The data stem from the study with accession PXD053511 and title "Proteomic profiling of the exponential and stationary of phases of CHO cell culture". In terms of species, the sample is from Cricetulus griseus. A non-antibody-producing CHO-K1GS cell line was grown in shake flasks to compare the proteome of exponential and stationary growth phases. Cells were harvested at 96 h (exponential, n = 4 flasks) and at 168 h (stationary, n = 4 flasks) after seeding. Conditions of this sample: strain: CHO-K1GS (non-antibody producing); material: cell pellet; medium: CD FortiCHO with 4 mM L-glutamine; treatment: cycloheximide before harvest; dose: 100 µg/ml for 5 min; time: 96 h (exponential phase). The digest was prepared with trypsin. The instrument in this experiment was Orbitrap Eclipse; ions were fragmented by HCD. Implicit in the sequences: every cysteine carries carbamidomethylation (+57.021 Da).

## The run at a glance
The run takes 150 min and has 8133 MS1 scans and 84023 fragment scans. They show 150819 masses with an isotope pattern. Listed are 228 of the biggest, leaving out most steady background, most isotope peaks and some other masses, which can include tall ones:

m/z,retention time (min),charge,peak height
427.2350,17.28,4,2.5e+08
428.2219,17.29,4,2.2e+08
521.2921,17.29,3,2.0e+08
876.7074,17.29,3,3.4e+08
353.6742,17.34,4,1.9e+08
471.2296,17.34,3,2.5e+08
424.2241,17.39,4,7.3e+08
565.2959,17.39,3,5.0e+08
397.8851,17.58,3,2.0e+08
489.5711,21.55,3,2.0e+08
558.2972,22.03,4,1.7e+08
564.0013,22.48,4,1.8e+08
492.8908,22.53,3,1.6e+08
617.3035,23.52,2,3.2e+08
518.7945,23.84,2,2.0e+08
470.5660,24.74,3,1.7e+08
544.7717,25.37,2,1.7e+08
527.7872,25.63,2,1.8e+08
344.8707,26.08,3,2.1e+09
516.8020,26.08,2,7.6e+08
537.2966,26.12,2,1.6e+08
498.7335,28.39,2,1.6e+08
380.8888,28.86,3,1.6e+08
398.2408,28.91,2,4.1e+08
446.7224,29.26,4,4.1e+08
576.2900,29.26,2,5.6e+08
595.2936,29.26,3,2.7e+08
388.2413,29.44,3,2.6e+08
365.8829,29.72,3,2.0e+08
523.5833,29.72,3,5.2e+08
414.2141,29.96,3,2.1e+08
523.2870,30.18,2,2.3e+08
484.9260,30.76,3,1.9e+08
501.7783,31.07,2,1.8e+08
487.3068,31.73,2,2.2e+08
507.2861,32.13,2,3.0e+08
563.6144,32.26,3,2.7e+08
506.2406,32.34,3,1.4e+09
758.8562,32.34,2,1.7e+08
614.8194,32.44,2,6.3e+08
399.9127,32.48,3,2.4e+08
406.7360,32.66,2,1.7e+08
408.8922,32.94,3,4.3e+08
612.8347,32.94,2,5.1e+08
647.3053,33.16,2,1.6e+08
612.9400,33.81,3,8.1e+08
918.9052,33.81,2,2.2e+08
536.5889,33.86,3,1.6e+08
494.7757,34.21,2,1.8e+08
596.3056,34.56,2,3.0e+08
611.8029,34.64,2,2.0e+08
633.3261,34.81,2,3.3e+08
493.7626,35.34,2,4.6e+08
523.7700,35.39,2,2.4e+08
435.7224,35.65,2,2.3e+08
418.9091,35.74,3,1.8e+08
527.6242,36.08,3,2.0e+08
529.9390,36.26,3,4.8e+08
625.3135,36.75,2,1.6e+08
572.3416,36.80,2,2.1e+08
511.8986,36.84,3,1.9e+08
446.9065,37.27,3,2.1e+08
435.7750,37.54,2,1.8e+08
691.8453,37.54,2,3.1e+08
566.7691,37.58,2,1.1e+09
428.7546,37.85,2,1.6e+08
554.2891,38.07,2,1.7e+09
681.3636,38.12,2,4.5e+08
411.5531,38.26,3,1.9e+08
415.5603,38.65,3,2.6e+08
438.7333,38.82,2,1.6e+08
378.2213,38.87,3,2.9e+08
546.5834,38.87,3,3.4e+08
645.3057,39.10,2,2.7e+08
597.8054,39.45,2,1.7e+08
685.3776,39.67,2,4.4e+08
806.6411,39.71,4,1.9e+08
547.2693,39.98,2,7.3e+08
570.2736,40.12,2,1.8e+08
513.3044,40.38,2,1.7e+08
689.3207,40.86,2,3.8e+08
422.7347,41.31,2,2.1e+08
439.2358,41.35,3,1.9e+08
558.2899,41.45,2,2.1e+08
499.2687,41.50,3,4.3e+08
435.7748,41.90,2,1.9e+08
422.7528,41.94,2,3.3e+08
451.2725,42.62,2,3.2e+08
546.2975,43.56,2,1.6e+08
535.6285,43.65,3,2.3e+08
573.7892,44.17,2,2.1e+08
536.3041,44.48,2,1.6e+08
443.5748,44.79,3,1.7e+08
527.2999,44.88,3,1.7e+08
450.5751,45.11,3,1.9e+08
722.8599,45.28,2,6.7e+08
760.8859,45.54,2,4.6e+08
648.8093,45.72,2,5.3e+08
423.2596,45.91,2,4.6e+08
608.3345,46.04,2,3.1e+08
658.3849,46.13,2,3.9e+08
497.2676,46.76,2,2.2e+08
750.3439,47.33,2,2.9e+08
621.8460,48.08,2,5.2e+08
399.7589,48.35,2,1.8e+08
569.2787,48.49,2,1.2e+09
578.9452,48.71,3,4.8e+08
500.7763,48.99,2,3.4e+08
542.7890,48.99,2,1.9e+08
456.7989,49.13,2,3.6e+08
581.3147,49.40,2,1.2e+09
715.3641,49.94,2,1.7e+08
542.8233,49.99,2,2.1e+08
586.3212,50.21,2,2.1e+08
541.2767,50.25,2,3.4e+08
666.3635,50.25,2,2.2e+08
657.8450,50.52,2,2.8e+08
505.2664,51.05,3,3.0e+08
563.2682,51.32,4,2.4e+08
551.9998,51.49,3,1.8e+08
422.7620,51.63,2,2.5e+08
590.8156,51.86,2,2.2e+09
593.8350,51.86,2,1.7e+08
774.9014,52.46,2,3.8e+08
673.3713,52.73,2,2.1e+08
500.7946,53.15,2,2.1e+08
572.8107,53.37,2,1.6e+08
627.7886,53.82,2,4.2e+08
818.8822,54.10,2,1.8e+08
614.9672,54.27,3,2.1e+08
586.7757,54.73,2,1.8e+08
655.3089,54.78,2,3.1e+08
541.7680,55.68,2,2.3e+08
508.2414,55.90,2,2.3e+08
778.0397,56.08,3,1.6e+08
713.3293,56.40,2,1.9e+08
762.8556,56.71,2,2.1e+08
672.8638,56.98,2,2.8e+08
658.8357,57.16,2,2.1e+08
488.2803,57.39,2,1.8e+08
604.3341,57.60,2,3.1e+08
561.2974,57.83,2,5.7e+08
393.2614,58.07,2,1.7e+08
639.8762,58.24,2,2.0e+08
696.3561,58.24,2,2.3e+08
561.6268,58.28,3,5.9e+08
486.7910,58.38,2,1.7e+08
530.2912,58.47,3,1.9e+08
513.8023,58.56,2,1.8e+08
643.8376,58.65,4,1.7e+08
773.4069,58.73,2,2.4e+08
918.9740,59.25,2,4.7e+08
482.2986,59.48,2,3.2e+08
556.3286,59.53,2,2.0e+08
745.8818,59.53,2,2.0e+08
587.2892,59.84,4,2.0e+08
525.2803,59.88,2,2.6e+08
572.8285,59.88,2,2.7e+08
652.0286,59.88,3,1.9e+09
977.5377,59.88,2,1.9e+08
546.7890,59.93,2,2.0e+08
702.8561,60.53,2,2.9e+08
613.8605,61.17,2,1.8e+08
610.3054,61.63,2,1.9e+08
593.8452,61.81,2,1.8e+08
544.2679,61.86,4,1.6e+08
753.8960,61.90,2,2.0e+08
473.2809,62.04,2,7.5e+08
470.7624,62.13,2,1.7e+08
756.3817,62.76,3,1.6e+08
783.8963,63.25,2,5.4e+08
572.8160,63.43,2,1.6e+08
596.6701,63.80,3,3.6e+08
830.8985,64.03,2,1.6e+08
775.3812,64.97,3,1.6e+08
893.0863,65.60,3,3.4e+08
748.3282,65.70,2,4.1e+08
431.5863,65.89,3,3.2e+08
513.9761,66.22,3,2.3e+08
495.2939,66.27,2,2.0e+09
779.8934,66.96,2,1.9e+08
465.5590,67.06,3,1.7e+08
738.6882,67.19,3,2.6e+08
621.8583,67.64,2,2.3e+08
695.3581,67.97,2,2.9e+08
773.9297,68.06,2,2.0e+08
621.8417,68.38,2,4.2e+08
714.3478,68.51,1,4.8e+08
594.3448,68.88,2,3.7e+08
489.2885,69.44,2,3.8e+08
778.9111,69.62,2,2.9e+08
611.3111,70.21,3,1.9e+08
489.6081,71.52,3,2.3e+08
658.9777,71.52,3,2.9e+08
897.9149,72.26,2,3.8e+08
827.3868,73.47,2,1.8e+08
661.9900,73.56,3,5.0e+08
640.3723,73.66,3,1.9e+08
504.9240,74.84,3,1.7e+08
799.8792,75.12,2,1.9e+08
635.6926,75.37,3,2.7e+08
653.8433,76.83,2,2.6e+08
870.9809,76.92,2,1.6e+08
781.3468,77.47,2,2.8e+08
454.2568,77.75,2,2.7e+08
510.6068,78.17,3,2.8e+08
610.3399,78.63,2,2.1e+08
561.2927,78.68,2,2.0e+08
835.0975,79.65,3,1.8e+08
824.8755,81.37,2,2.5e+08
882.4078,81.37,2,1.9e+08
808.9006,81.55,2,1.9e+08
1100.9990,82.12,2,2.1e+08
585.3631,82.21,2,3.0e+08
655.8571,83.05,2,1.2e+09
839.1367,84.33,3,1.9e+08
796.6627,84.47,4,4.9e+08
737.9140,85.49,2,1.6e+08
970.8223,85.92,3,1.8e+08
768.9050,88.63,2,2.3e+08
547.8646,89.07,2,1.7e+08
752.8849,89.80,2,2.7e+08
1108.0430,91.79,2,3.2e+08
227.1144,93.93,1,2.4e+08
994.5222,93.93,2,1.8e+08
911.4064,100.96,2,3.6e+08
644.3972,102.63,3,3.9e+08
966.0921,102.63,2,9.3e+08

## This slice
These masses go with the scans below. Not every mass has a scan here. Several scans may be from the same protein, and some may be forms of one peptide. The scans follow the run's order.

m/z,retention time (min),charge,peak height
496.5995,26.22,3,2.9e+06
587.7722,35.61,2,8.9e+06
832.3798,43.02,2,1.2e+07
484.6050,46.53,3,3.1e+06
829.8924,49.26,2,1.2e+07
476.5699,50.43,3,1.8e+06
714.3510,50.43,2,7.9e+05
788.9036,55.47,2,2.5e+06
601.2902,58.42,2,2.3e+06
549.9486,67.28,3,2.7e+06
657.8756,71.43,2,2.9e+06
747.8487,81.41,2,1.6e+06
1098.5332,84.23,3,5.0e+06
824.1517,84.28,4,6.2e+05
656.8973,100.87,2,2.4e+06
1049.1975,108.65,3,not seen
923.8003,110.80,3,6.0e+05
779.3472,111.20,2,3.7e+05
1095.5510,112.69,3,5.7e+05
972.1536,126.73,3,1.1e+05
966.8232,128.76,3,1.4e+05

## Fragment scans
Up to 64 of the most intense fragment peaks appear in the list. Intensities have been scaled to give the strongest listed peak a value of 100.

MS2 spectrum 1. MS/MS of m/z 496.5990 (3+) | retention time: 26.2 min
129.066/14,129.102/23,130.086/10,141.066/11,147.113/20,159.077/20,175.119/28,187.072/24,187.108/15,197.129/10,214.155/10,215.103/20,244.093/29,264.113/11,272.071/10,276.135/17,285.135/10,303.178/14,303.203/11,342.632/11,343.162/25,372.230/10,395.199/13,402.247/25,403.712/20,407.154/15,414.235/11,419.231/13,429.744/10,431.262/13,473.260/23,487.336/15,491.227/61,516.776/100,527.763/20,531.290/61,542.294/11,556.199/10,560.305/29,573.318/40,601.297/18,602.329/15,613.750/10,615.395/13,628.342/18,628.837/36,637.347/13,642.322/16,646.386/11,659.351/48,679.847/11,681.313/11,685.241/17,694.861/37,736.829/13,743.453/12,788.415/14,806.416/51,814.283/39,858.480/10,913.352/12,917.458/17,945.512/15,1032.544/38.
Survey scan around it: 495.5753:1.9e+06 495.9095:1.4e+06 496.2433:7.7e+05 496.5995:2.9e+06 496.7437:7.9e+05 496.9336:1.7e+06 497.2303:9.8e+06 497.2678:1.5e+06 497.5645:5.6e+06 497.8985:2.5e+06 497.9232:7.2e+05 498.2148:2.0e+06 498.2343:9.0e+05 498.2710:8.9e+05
Labelled peaks: 175.12 is y1 | 487.34 is y4 | 615.40 is y5 | 743.45 is y6 | 372.23 is y6²⁺ | 858.48 is y7 | 429.74 is y7²⁺ | 945.51 is y8 | 473.26 is y8²⁺ | 1032.54 is y9 | 516.78 is y9²⁺ | 573.32 is y10²⁺ | 637.35 is y11²⁺ | 694.86 is y12²⁺ | 215.10 is b2 | 343.16 is b3 | 628.34 is y11-H2O²⁺ | 628.84 is y11-NH3²⁺ | 187.11 is a2
Peptide matches:
#1 VDQISSDQQALKR, 99%
Apparently also in the isolation window: QCFHEEVEQGVK/3 at m/z 497.23, with 147.11 is y1 | 303.20 is y3 | 431.26 is y4 | 560.31 is y5 | 788.42 is y7 | 917.46 is y8

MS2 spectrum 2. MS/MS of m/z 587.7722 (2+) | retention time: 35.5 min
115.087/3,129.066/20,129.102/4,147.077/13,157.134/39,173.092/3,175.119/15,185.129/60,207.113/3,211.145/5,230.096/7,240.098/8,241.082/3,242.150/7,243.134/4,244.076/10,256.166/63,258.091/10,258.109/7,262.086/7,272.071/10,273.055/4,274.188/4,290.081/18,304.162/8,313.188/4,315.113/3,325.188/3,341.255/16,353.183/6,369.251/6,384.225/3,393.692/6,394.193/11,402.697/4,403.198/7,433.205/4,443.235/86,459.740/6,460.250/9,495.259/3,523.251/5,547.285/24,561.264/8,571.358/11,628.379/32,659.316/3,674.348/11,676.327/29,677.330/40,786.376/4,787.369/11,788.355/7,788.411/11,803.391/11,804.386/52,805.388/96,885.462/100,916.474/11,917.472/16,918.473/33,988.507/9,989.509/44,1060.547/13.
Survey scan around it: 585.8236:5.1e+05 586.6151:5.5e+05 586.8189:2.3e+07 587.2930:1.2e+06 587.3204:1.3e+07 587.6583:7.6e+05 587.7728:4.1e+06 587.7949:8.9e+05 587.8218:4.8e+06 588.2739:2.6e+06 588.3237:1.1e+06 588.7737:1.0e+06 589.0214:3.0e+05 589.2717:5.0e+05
Labelled peaks: 175.12 is y1 | 274.19 is y2 | 571.36 is y5 | 628.38 is y6 | 788.41 is y7 | 885.46 is y8 | 443.24 is y8²⁺ | 523.25 is y9²⁺ | 290.08 is b2 | 272.07 is b2-H2O | 262.09 is a2 | 315.11 is PCG internal
Peptide matches:
#1 ECPCGPSLVR, 99%
Apparently also in the isolation window: LAAIQESGVER/2 at m/z 586.82, with 185.13 is b2 | 256.17 is b3 | 304.16 is y2 | 369.25 is b4 | 460.25 is y4 | 547.29 is y5 | 676.33 is y6 | 804.39 is y7 | 917.47 is y8 | 988.51 is y9

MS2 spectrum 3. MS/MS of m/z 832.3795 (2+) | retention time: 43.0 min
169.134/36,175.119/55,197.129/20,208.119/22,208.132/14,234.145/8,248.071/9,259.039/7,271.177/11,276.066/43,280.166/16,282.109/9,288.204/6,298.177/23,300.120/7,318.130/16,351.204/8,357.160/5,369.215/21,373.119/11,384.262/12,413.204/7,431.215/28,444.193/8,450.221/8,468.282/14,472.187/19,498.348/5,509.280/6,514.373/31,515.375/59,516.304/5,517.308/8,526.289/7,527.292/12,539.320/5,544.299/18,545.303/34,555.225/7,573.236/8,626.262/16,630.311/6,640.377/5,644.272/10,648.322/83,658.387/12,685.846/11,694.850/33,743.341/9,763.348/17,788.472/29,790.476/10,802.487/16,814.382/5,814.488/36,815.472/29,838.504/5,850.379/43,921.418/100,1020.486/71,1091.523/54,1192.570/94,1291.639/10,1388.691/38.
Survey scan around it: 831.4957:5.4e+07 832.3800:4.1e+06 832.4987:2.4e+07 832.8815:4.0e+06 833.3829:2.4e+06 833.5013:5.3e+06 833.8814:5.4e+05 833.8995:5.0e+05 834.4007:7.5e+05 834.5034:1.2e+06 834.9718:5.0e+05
Labelled peaks: 234.15 is y2 | 450.22 is y4 | 648.32 is y6 | 763.35 is y7 | 850.38 is y8 | 921.42 is y9 | 1020.49 is y10 | 1091.52 is y11 | 1192.57 is y12 | 1291.64 is y13 | 1388.69 is y14 | 694.85 is y14²⁺ | 276.07 is b2 | 373.12 is b3 | 472.19 is b4 | 573.24 is b5 | 644.27 is b6 | 743.34 is b7 | 814.38 is b8 | 630.31 is y6-H2O | 685.85 is y14-H2O²⁺ | 555.23 is b5-H2O | 626.26 is b6-H2O | 248.07 is a2 | 444.19 is a4 | 169.13 is PV-CO internal | 197.13 is PV internal | 280.17 is PVT-H2O internal | 282.11 is SDP-H2O internal | 298.18 is PVT internal | 300.12 is SDP internal | 318.13 is TSE internal | 357.16 is CPV internal | 369.22 is PVTA internal | 468.28 is PVTAV internal | 539.32 is PVTAVA internal
Peptide matches:
#1 DCPVTAVASDPTSESK, 99%

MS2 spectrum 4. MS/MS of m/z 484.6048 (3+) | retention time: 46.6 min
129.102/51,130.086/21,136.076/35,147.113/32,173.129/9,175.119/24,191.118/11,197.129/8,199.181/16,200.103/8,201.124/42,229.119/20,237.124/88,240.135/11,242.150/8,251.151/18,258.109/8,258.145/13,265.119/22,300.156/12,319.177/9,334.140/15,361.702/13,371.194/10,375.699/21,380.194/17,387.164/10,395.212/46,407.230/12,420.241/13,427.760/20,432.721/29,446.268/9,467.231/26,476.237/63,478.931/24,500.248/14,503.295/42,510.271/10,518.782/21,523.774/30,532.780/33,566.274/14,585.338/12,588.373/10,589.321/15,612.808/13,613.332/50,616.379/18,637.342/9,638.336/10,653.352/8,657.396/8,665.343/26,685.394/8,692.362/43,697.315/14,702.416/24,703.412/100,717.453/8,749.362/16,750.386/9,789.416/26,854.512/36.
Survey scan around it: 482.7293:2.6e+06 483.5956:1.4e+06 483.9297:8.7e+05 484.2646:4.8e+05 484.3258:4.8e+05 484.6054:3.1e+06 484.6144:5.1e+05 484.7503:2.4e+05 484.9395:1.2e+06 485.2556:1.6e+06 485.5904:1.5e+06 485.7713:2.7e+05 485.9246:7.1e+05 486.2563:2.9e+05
Labelled peaks: 147.11 is y1 | 588.37 is y5 | 702.42 is y6 | 420.24 is y7²⁺ | 387.16 is b3 | 500.25 is b4 | 613.33 is b5 | 750.39 is b6 | 375.70 is b6²⁺ | 432.72 is b7²⁺ | 476.24 is b8²⁺ | 532.78 is b9²⁺ | 589.32 is b10²⁺ | 653.35 is b11²⁺ | 129.10 is y1-H2O | 130.09 is y1-NH3 | 258.15 is y2-NH3 | 685.39 is y6-NH3 | 467.23 is b8-H2O²⁺ | 523.77 is b9-H2O²⁺ | 585.34 is a5 | 478.93 is parent-NH3³⁺
Peptide matches:
#1 DRDLLHNSLLQK, 99%
Apparently also in the isolation window: IHEWVPPSTPYK/3 at m/z 485.26, with 251.15 is b2 | 380.19 is b3 | 407.23 is y3 | 566.27 is b4 | 665.34 is b5 | 692.36 is y6 | 789.42 is y7

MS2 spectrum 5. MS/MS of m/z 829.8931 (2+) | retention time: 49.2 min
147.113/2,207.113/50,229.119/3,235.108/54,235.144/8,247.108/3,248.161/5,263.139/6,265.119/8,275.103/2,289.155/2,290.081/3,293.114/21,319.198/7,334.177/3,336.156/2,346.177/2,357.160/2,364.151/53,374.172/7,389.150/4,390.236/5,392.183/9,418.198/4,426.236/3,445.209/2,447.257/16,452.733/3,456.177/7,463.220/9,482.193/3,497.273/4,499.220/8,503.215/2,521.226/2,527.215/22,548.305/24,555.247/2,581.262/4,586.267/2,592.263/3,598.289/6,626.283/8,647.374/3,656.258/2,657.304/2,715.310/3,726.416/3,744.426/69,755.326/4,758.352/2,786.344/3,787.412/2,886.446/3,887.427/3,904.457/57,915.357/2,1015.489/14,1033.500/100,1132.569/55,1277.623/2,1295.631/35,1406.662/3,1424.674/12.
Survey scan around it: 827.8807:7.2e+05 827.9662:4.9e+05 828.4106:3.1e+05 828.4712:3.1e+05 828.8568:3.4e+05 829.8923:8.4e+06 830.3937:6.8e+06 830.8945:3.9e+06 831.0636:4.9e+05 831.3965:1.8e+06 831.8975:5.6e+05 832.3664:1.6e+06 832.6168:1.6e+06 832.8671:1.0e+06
Labelled peaks: 147.11 is y1 | 248.16 is y2 | 319.20 is y3 | 390.24 is y4 | 447.26 is y5 | 548.31 is y6 | 647.37 is y7 | 744.43 is y8 | 904.46 is y9 | 452.73 is y9²⁺ | 1033.50 is y10 | 1132.57 is y11 | 1295.63 is y12 | 1424.67 is y13 | 235.11 is b2 | 364.15 is b3 | 527.22 is b4 | 626.28 is b5 | 755.33 is b6 | 915.36 is b7 | 726.42 is y8-H2O | 886.45 is y9-H2O | 887.43 is y9-NH3 | 1015.49 is y10-H2O | 1277.62 is y12-H2O | 1406.66 is y13-H2O | 207.11 is a2 | 336.16 is a3 | 499.22 is a4 | 598.29 is a5 | 229.12 is VE internal | 235.14 is YV-CO internal | 263.14 is YV internal | 265.12 is YE-CO internal | 275.10 is YE-H2O internal | 290.08 is EC internal | 293.11 is YE internal | 357.16 is CPV internal | 374.17 is EYV-H2O internal | 389.15 is VEC internal | 392.18 is EYV internal | 426.24 is PVTGA internal | 456.18 is YEY internal | 497.27 is PVTGAA internal | 521.23 is EYVE internal | 555.25 is YEYV internal
Peptide matches:
#1 AYEYVECPVTGAATK, 99%

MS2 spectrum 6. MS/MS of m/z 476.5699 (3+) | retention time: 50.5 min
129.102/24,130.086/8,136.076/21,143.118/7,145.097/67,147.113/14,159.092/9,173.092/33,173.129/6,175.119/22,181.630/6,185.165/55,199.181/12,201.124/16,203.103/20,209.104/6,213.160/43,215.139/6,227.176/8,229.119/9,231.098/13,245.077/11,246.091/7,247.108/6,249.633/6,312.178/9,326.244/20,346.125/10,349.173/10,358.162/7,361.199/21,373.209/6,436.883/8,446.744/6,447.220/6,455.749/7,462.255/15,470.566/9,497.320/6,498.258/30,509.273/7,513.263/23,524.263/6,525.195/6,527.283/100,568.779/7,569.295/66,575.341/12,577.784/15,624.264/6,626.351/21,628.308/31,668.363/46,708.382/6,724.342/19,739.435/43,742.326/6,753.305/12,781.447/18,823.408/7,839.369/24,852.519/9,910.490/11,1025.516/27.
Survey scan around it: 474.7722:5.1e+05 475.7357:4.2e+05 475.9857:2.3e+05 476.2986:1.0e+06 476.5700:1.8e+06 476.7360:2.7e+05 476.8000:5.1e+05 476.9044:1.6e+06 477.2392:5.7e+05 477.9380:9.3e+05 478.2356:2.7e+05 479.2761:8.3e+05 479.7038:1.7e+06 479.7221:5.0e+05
Labelled peaks: 175.12 is y1 | 361.20 is y2 | 498.26 is y3 | 249.63 is y3²⁺ | 569.30 is y4 | 668.36 is y5 | 781.45 is y6 | 910.49 is y7 | 455.75 is y7²⁺ | 1025.52 is y8 | 513.26 is y8²⁺ | 577.78 is y9²⁺ | 628.31 is y10²⁺ | 173.09 is b2 | 446.74 is y7-H2O²⁺ | 568.78 is y9-H2O²⁺ | 742.33 is b7-H2O | 145.10 is a2 | 470.57 is parent-H2O³⁺ | 203.10 is TE-CO internal | 209.10 is AH internal | 231.10 is TE internal | 245.08 is ED internal | 346.13 is TED internal | 358.16 is DEL internal | 159.09 is Imm-W
Peptide matches:
#1 TATEDELVAHWR, 99%
Apparently also in the isolation window: VLLVPGPEK/2 at m/z 476.30, with 147.11 is y1 | 213.16 is b2 | 326.24 is b3 | 373.21 is y3 | 527.28 is y5 | 626.35 is y6 | 739.44 is y7 | 852.52 is y8

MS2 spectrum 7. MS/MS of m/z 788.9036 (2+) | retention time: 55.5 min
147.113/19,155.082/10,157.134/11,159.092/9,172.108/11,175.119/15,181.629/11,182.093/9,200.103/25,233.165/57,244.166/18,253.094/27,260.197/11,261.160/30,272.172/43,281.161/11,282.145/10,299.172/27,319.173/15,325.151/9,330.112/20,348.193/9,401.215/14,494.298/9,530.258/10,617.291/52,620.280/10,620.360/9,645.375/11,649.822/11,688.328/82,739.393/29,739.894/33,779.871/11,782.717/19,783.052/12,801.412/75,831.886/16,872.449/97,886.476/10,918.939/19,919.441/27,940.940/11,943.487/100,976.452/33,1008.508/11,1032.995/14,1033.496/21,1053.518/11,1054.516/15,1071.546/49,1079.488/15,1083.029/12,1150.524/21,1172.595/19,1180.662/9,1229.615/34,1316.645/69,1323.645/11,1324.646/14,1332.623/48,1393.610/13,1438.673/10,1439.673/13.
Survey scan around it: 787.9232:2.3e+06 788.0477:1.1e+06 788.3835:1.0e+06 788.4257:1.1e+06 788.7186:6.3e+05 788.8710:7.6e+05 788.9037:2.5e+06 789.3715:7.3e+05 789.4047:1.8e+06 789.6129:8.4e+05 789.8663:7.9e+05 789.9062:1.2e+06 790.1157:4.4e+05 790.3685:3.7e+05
Labelled peaks: 175.12 is y1 | 272.17 is y2 | 401.22 is y3 | 530.26 is y4 | 617.29 is y5 | 688.33 is y6 | 801.41 is y7 | 872.45 is y8 | 943.49 is y9 | 1071.55 is y10 | 1172.60 is y11 | 1229.62 is y12 | 1316.65 is y13 | 261.16 is b2 | 348.19 is b3 | 1054.52 is y10-NH3 | 649.82 is y13-H2O²⁺ | 233.17 is a2 | 172.11 is QA-CO internal | 200.10 is QA internal
Peptide matches:
#1 LFSGTQAALASEEPR, 99%

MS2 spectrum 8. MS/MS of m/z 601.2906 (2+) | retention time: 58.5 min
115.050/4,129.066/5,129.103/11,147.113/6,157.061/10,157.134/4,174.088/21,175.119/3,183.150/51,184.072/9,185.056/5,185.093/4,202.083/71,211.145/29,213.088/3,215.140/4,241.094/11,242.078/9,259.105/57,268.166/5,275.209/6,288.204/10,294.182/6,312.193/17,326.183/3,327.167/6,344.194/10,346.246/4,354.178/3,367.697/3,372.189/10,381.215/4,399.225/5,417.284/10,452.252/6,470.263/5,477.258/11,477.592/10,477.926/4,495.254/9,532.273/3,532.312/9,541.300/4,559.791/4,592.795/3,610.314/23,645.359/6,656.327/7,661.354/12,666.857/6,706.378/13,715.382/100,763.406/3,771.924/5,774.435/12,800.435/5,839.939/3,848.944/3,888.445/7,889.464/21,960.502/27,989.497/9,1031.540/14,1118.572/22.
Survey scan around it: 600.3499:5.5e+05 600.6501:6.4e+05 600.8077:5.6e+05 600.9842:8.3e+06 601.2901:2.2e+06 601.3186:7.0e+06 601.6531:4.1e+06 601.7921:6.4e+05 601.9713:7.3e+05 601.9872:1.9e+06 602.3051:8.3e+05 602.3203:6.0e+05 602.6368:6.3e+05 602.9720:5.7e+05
Labelled peaks: 175.12 is y1 | 288.20 is y2 | 532.27 is y4 | 645.36 is y5 | 888.45 is y7 | 989.50 is y8 | 495.25 is y8²⁺ | 213.09 is b2 | 185.09 is a2
Peptide matches:
#1 DPTNELEDLR, 90%

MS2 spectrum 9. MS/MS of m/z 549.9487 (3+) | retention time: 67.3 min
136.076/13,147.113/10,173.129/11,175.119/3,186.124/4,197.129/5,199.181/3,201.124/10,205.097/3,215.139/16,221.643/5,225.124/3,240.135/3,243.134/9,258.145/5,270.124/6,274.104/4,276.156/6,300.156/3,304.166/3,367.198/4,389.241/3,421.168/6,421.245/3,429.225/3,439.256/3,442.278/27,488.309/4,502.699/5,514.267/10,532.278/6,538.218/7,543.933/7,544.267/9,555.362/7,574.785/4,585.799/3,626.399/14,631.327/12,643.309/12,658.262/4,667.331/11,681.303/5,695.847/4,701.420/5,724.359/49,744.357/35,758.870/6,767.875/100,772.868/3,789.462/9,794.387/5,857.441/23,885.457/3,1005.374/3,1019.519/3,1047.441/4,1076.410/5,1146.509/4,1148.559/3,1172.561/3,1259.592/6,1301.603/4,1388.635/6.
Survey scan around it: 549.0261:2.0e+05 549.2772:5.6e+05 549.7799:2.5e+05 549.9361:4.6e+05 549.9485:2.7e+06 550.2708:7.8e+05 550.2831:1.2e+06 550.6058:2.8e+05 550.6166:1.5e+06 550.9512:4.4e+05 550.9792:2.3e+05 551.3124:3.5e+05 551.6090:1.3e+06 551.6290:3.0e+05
Labelled peaks: 147.11 is y1 | 276.16 is y2 | 389.24 is y3 | 488.31 is y4 | 1019.52 is y8 | 1148.56 is y9 | 574.79 is y9²⁺ | 631.33 is y10²⁺ | 695.85 is y11²⁺ | 724.36 is y12²⁺ | 767.88 is y13²⁺ | 201.12 is b2 | 258.15 is b3 | 1259.59 is b11 | 758.87 is y13-H2O²⁺ | 240.14 is b3-H2O | 173.13 is a2 | 544.27 is parent-NH3³⁺ | 274.10 is SGE internal | 300.16 is GEL internal
Peptide matches:
#1 ISGELEEMRDVLEK, 99%
Apparently also in the isolation window: ELLTEFGYK/2 at m/z 550.29, with 243.13 is b2 | 367.20 is y3 | 514.27 is y4 | 643.31 is y5 | 744.36 is y6 | 857.44 is y7

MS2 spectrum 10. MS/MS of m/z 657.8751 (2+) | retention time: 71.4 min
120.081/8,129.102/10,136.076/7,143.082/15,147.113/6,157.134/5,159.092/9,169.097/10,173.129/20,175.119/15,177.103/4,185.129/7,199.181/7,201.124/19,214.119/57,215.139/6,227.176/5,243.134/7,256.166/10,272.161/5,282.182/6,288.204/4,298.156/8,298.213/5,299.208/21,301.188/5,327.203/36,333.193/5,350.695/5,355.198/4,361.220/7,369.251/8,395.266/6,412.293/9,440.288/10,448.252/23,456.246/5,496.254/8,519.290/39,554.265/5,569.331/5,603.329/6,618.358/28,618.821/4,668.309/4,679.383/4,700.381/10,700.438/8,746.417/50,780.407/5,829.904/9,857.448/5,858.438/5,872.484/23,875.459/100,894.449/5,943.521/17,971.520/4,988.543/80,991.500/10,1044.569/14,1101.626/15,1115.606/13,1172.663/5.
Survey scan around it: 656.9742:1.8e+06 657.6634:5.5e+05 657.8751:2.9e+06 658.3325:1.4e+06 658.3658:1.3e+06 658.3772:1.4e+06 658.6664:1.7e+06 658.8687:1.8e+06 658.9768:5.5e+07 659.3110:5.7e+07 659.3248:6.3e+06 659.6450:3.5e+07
Labelled peaks: 175.12 is y1 | 361.22 is y3 | 448.25 is y4 | 519.29 is y5 | 618.36 is y6 | 746.42 is y7 | 875.46 is y8 | 988.54 is y9 | 1101.63 is y10 | 1172.66 is y11 | 143.08 is b2 | 214.12 is b3 | 327.20 is b4 | 440.29 is b5 | 569.33 is b6 | 857.45 is y8-H2O | 858.44 is y8-NH3 | 971.52 is y9-NH3 | 679.38 is b7-H2O | 299.21 is a4 | 412.29 is a5 | 157.13 is AL-CO internal | 185.13 is AL internal | 199.18 is LL-CO internal | 215.14 is LE-CO internal | 227.18 is LL internal | 243.13 is LE internal | 256.17 is AAL internal | 298.21 is ALL internal | 369.25 is AALL internal
Peptide matches:
#1 AAALLEQVASSVR, 99%

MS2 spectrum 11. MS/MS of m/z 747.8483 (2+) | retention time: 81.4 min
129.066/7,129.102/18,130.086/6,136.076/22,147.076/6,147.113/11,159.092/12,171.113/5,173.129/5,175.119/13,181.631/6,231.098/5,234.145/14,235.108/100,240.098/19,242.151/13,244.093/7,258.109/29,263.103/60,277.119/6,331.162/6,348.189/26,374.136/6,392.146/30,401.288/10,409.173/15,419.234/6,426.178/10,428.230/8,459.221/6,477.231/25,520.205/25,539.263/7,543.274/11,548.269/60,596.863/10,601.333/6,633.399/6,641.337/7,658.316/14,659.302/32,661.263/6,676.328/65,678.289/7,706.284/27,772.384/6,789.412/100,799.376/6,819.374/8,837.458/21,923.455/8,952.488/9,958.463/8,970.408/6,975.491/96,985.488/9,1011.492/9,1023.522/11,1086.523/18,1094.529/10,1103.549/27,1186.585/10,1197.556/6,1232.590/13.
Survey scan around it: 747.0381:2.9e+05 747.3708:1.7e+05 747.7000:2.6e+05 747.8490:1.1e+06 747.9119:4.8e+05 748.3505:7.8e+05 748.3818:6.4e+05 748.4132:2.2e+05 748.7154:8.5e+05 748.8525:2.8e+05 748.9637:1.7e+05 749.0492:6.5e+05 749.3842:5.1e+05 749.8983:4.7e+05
Labelled peaks: 147.11 is y1 | 234.15 is y2 | 348.19 is y3 | 477.23 is y4 | 548.27 is y5 | 676.33 is y6 | 789.41 is y7 | 975.49 is y8 | 1103.55 is y9 | 1232.59 is y10 | 263.10 is b2 | 392.15 is b3 | 520.21 is b4 | 706.28 is b5 | 819.37 is b6 | 129.10 is y1-H2O | 130.09 is y1-NH3 | 331.16 is y3-NH3 | 459.22 is y4-H2O | 658.32 is y6-H2O | 659.30 is y6-NH3 | 772.38 is y7-NH3 | 958.46 is y8-NH3 | 1086.52 is y9-NH3 | 543.27 is y9-H2O²⁺ | 374.14 is b3-H2O | 235.11 is a2 | 678.29 is a5 | 240.10 is EQ-H2O internal | 242.15 is LQ internal | 244.09 is EN internal | 258.11 is EQ internal | 277.12 is FE internal | 428.23 is QWL internal | 159.09 is Imm-W
Peptide matches:
#1 DFEQWLQAENSK, 99%

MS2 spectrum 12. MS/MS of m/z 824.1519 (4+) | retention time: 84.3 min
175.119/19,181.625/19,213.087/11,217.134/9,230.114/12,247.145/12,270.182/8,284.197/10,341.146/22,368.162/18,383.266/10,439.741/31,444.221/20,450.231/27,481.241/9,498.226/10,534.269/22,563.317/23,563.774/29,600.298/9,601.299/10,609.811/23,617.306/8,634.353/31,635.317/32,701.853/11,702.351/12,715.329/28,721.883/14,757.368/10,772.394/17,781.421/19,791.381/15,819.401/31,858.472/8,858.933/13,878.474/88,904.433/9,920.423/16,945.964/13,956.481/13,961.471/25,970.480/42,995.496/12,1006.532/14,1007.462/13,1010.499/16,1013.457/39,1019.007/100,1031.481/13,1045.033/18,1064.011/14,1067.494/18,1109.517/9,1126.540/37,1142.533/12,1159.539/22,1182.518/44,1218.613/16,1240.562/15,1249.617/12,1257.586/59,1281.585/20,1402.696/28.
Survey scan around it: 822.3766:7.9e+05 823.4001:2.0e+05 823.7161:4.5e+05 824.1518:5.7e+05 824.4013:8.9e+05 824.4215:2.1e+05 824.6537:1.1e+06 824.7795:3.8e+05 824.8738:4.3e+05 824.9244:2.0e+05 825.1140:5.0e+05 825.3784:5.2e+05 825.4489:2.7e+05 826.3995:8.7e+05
Labelled peaks: 175.12 is y1 | 450.23 is y4 | 563.32 is y5 | 634.35 is y6 | 781.42 is y7 | 878.47 is y8 | 439.74 is y8²⁺ | 1006.53 is y9 | 1218.61 is y11 | 609.81 is y11²⁺ | 1402.70 is y13 | 701.85 is y13²⁺ | 970.48 is y18²⁺ | 1019.01 is y19²⁺ | 600.30 is b5 | 715.33 is b6 | 1013.46 is b9 | 1126.54 is b10 | 563.77 is b10²⁺ | 1257.59 is b11 | 601.30 is y11-NH3²⁺ | 961.47 is y18-H2O²⁺ | 1010.50 is y19-NH3²⁺ | 498.23 is b9-H2O²⁺ | 1109.52 is b10-NH3 | 1240.56 is b11-NH3 | 213.09 is DP internal | 230.11 is QT internal | 341.15 is PDQ internal | 534.27 is PPPNQ internal | 635.32 is PPPNQT internal | 702.35 is y13²⁺ isotope
Peptide matches:
#1 DKENLDPSNLMPPPNQTPSPDQPFALSTSR, 99%

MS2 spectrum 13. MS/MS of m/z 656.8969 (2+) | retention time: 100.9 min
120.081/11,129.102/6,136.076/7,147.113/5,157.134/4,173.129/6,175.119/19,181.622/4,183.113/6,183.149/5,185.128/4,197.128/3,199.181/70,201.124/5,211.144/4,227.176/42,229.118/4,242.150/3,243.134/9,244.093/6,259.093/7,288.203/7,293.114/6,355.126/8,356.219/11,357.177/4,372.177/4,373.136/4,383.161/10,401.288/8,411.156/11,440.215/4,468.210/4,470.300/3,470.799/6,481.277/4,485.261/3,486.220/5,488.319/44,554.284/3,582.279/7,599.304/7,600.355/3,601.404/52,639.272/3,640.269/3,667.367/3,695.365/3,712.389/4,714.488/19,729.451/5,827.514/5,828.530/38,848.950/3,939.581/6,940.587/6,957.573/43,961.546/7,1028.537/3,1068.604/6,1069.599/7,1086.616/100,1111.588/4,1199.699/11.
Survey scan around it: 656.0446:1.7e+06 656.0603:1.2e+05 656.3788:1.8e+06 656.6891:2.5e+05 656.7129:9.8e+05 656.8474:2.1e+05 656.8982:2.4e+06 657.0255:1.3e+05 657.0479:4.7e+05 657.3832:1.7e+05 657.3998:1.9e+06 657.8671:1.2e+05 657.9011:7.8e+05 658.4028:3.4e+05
Labelled peaks: 175.12 is y1 | 288.20 is y2 | 401.29 is y3 | 488.32 is y4 | 601.40 is y5 | 714.49 is y6 | 828.53 is y7 | 957.57 is y8 | 1086.62 is y9 | 1199.70 is y10 | 600.36 is y10²⁺ | 227.18 is b2 | 356.22 is b3 | 485.26 is b4 | 599.30 is b5 | 712.39 is b6 | 1068.60 is y9-H2O | 1069.60 is y9-NH3 | 582.28 is b5-NH3 | 695.37 is b6-NH3 | 199.18 is a2 | 173.13 is LS-CO internal | 183.11 is LS-H2O internal | 201.12 is LS internal | 243.13 is LE internal | 244.09 is EN internal | 259.09 is EE internal | 355.13 is EEN-H2O internal | 357.18 is ENL internal | 372.18 is LEE internal | 373.14 is EEN internal | 486.22 is LEEN internal
Peptide matches:
#1 LLEENLLSLIR, 99%

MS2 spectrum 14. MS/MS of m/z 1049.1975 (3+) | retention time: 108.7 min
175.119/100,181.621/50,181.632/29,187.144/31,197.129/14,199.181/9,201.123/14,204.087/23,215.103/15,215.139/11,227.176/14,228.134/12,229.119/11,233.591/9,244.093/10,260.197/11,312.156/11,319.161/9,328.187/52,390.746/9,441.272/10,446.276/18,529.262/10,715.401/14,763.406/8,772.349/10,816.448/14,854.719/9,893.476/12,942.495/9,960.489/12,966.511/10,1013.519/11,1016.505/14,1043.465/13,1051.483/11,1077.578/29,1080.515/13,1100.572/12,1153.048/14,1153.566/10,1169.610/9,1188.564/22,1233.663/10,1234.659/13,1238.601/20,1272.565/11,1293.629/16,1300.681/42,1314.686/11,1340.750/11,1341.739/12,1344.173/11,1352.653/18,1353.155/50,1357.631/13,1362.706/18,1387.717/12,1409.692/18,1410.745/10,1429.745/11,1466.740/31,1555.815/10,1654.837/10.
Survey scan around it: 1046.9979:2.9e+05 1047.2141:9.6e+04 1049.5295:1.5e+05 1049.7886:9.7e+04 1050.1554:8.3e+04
Labelled peaks: 260.20 is y2 | 446.28 is y3 | 1077.58 is y8 | 1233.66 is y10 | 1362.71 is y11 | 1153.05 is y18²⁺ | 1188.56 is y19²⁺ | 1352.65 is y22²⁺ | 215.10 is b2 | 328.19 is b3 | 441.27 is b4 | 1080.52 is y17-NH3²⁺ | 1234.66 is y10 isotope | 1353.16 is y22²⁺ isotope
Peptide matches:
#1 VDLLTQVAQEHEQYQEGVNEFQLWLK with an M+1 precursor, 98%

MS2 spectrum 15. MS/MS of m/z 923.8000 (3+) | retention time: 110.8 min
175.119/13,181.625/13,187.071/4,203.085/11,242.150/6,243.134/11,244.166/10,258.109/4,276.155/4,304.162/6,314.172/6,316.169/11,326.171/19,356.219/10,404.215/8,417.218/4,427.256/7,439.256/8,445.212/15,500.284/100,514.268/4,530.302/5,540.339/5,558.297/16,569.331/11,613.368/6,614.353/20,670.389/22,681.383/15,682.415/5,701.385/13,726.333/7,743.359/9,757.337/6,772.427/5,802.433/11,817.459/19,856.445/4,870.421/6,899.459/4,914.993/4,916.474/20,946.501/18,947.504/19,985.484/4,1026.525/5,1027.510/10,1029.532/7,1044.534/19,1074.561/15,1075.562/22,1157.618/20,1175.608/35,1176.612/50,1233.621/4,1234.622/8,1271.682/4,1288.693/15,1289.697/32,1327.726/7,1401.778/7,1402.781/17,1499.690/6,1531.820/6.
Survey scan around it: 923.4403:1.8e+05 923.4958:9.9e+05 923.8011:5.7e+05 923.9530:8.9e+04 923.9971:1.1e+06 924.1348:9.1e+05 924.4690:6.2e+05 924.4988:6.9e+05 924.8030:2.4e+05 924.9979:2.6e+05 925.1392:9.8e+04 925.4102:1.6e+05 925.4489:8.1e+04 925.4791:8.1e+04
Labelled peaks: 276.16 is y2 | 404.22 is y4 | 614.35 is y6 | 701.39 is y7 | 802.43 is y8 | 916.47 is y9 | 1044.53 is y10 | 1157.62 is y11 | 1327.73 is y13 | 187.07 is b2 | 743.36 is b7 | 856.45 is b8 | 985.48 is b9 | 1499.69 is b14 | 1026.53 is y10-H2O | 1027.51 is y10-NH3 | 1175.61 is y22-NH3²⁺ | 726.33 is b7-NH3 | 242.15 is LGA internal | 258.11 is AEG internal | 356.22 is ILE internal
Peptide matches:
#1 GEESLNILEEQAEGIIQNTSPLGAEK, 99%

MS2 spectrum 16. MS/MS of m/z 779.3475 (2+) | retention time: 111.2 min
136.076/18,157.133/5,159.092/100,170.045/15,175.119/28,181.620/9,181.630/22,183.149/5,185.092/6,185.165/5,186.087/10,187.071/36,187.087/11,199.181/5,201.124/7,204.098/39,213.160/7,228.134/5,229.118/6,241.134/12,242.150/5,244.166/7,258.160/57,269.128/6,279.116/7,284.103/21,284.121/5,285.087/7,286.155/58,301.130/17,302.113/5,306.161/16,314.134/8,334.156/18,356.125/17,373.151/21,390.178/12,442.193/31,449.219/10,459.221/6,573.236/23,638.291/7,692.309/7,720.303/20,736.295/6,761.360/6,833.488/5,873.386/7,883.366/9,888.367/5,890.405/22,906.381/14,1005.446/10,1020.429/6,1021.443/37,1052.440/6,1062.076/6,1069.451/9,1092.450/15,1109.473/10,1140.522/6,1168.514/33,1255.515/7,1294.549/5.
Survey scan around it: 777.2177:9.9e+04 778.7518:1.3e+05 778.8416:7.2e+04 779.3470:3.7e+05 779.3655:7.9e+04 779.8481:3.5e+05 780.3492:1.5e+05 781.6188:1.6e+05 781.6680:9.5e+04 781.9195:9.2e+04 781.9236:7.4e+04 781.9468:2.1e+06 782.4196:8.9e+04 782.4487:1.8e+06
Labelled peaks: 204.10 is y2 | 390.18 is y3 | 1109.47 is y9 | 286.16 is b2 | 449.22 is b3 | 890.41 is b7 | 1021.44 is b8 | 1168.51 is b9 | 186.09 is y2-H2O | 187.07 is y2-NH3 | 373.15 is y3-NH3 | 1092.45 is y9-NH3 | 1255.52 is y10-NH3 | 873.39 is b7-NH3 | 258.16 is a2 | 1140.52 is a9 | 185.09 is PS internal | 279.12 is MF internal | 301.13 is WN internal | 306.16 is FW-CO internal | 314.13 is PSE internal | 334.16 is FW internal | 442.19 is PSEQ internal | 573.24 is PSEQM internal | 720.30 is PSEQMF internal | 136.08 is Imm-Y | 159.09 is Imm-W
Peptide matches:
#1 WVYPSEQMFWNA, 99%

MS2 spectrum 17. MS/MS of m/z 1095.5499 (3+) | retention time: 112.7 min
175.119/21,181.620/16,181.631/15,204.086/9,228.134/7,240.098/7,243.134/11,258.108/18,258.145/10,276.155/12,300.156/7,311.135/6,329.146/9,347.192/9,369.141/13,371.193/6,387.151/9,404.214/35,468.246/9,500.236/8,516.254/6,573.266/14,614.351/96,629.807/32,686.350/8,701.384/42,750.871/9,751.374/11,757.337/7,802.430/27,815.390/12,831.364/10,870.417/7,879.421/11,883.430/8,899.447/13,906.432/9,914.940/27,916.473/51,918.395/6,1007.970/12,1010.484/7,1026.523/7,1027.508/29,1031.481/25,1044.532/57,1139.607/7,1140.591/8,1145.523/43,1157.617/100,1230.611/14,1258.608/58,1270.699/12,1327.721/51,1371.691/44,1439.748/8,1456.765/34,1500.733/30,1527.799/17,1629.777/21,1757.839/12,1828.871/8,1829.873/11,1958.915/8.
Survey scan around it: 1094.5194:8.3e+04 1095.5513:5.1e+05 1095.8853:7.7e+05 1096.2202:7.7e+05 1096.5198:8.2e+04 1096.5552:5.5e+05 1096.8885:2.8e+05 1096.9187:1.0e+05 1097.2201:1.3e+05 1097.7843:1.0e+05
Against scan 15, the neutral mass is about 515.25 Da heavier. Recurring here: that scan's y4, y6, y7, y8, y9, y10, y11 and y13. Shifted by that mass: that scan's b7 to 1258.61 (b11 here), b8 to 1371.69 (b12 here), b9 to 1500.73 (b13 here).
Labelled peaks: 276.16 is y2 | 347.19 is y3 | 404.21 is y4 | 614.35 is y6 | 701.38 is y7 | 802.43 is y8 | 916.47 is y9 | 1044.53 is y10 | 1157.62 is y11 | 1270.70 is y12 | 1327.72 is y13 | 1456.77 is y14 | 1527.80 is y15 | 516.25 is b4 | 831.36 is b7 | 918.40 is b8 | 1031.48 is b9 | 1145.52 is b10 | 573.27 is b10²⁺ | 1258.61 is b11 | 629.81 is b11²⁺ | 1371.69 is b12 | 686.35 is b12²⁺ | 1500.73 is b13 | 750.87 is b13²⁺ | 1629.78 is b14 | 815.39 is b14²⁺ | 1757.84 is b15 | 879.42 is b15²⁺ | 1828.87 is b16 | 914.94 is b16²⁺ | 1007.97 is b18²⁺ | 258.15 is y2-H2O | 899.45 is y9-NH3 | 1026.52 is y10-H2O | 1027.51 is y10-NH3 | 1139.61 is y11-H2O | 1140.59 is y11-NH3 | 1439.75 is y14-NH3 | 870.42 is b15-H2O²⁺ | 906.43 is b16-NH3²⁺ | 1230.61 is a11 | 228.13 is LN internal | 240.10 is EQ-H2O internal | 243.13 is LE internal | 258.11 is EQ internal | 300.16 is EGI internal | 311.14 is EQA-H2O internal | 329.15 is EQA internal | 369.14 is EEQ-H2O internal | 371.19 is AEGI internal | 387.15 is EEQ internal | 468.25 is PLGAE internal | 500.24 is LEEQ internal | 751.37 is b13²⁺ isotope | 1829.87 is b16 isotope
Peptide matches:
#1 DFPRGEESLNILEEQAEGIIQNTSPLGAEK, 99%

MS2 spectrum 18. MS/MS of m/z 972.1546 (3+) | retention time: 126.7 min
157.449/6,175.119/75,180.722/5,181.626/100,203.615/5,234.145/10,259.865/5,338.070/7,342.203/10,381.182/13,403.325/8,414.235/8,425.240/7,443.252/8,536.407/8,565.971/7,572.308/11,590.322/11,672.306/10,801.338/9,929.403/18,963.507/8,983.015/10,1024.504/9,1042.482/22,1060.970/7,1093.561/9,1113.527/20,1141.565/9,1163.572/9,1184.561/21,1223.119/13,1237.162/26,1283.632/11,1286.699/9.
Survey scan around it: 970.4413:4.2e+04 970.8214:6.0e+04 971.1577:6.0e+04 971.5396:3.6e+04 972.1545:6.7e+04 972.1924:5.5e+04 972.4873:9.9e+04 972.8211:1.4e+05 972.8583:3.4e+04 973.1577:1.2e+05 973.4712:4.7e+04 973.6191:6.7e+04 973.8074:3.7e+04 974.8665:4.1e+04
Labelled peaks: 381.18 is y3 | 672.31 is y5 | 801.34 is y6 | 929.40 is y7 | 1042.48 is y8 | 1113.53 is y9 | 1184.56 is y10 | 1283.63 is y11 | 342.20 is b3 | 443.25 is b4 | 590.32 is b5 | 425.24 is b4-H2O | 572.31 is b5-H2O
Peptide matches:
#1 ELVTFPDLQSLSDSVVAAIQEYQSM[Oxidation]K, 90%

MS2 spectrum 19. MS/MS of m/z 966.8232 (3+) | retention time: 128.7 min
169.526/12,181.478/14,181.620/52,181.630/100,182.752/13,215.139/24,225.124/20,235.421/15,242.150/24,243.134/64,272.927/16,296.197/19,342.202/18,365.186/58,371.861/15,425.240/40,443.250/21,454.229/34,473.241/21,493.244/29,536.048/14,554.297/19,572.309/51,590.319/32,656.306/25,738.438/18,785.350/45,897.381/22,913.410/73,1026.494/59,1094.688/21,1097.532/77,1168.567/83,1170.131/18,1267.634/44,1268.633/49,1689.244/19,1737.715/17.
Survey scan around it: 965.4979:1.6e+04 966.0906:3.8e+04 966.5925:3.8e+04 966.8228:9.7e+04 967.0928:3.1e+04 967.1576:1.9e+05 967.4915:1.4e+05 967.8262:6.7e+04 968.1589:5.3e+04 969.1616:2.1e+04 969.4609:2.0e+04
Relative to scan 18, this peptide measures about 15.99 Da lighter. Recurring here: that scan's b3, b4 and b5. Shifted by that mass: scan 18's y3 to 365.19, y5 to 656.31, y6 to 785.35, y7 to 913.41, y8 to 1026.49.
Labelled peaks: 365.19 is y3 | 493.24 is y4 | 656.31 is y5 | 785.35 is y6 | 913.41 is y7 | 1026.49 is y8 | 1097.53 is y9 | 1168.57 is y10 | 1267.63 is y11 | 243.13 is b2 | 342.20 is b3 | 443.25 is b4 | 590.32 is b5 | 225.12 is b2-H2O | 425.24 is b4-H2O | 572.31 is b5-H2O | 215.14 is a2 | 242.15 is LQ internal | 454.23 is PDLQ internal | 473.24 is FPDL internal | 1268.63 is y11 isotope
Peptide matches:
#1 ELVTFPDLQSLSDSVVAAIQEYQSMK, 99%

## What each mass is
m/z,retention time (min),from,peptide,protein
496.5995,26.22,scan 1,VDQISSDQQALKR,Syne3
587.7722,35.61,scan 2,ECPCGPSLVR,Holocytochrome c-type synthase (G3IDF9)
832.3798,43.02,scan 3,DCPVTAVASDPTSESK,Holocytochrome c-type synthase (G3IDF9)
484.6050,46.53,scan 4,DRDLLHNSLLQK,Syne3
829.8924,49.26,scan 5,AYEYVECPVTGAATK,Holocytochrome c-type synthase (G3IDF9)
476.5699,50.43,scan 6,TATEDELVAHWR,Syne3
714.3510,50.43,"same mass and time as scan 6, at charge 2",TATEDELVAHWR,Syne3
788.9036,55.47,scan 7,LFSGTQAALASEEPR,Syne3
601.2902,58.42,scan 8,DPTNELEDLR,Syne3
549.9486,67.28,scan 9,ISGELEEMRDVLEK,Syne3
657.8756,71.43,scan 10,AAALLEQVASSVR,Syne3
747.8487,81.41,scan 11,DFEQWLQAENSK,Syne3
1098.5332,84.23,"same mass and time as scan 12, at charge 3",DKENLDPSNLMPPPNQTPSPDQPFALSTSR,Holocytochrome c-type synthase (G3IDF9)
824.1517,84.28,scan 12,DKENLDPSNLMPPPNQTPSPDQPFALSTSR,Holocytochrome c-type synthase (G3IDF9)
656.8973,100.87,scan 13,LLEENLLSLIR,Syne3
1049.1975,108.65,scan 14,VDLLTQVAQEHEQYQEGVNEFQLWLK with an M+1 precursor,Syne3
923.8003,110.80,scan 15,GEESLNILEEQAEGIIQNTSPLGAEK,Syne3
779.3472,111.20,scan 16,WVYPSEQMFWNA,Holocytochrome c-type synthase (G3IDF9)
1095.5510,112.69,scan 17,DFPRGEESLNILEEQAEGIIQNTSPLGAEK,Syne3
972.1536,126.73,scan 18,ELVTFPDLQSLSDSVVAAIQEYQSM[Oxidation]K,Syne3
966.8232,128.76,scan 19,ELVTFPDLQSLSDSVVAAIQEYQSMK,Syne3

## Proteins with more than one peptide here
- Scans 1, 4, 6, 7, 8, 9, 10, 11, 13, 14, 15, 17, 18 and 19: 13 peptides of Nesprin-3 (Syne3, G3HZ73). These scans cover residues 212-237, 268-311, 365-391, 401-426, 514-538, 621-633, 741-751, 810-821 and 868-877 of its 975 residues.
- Scans 2, 3, 5, 12 and 16: 5 peptides of Holocytochrome c-type synthase (LOC100763541, G3IDF9). These scans cover residues 38-53, 64-108, 122-133 and 179-188 of its 272 residues.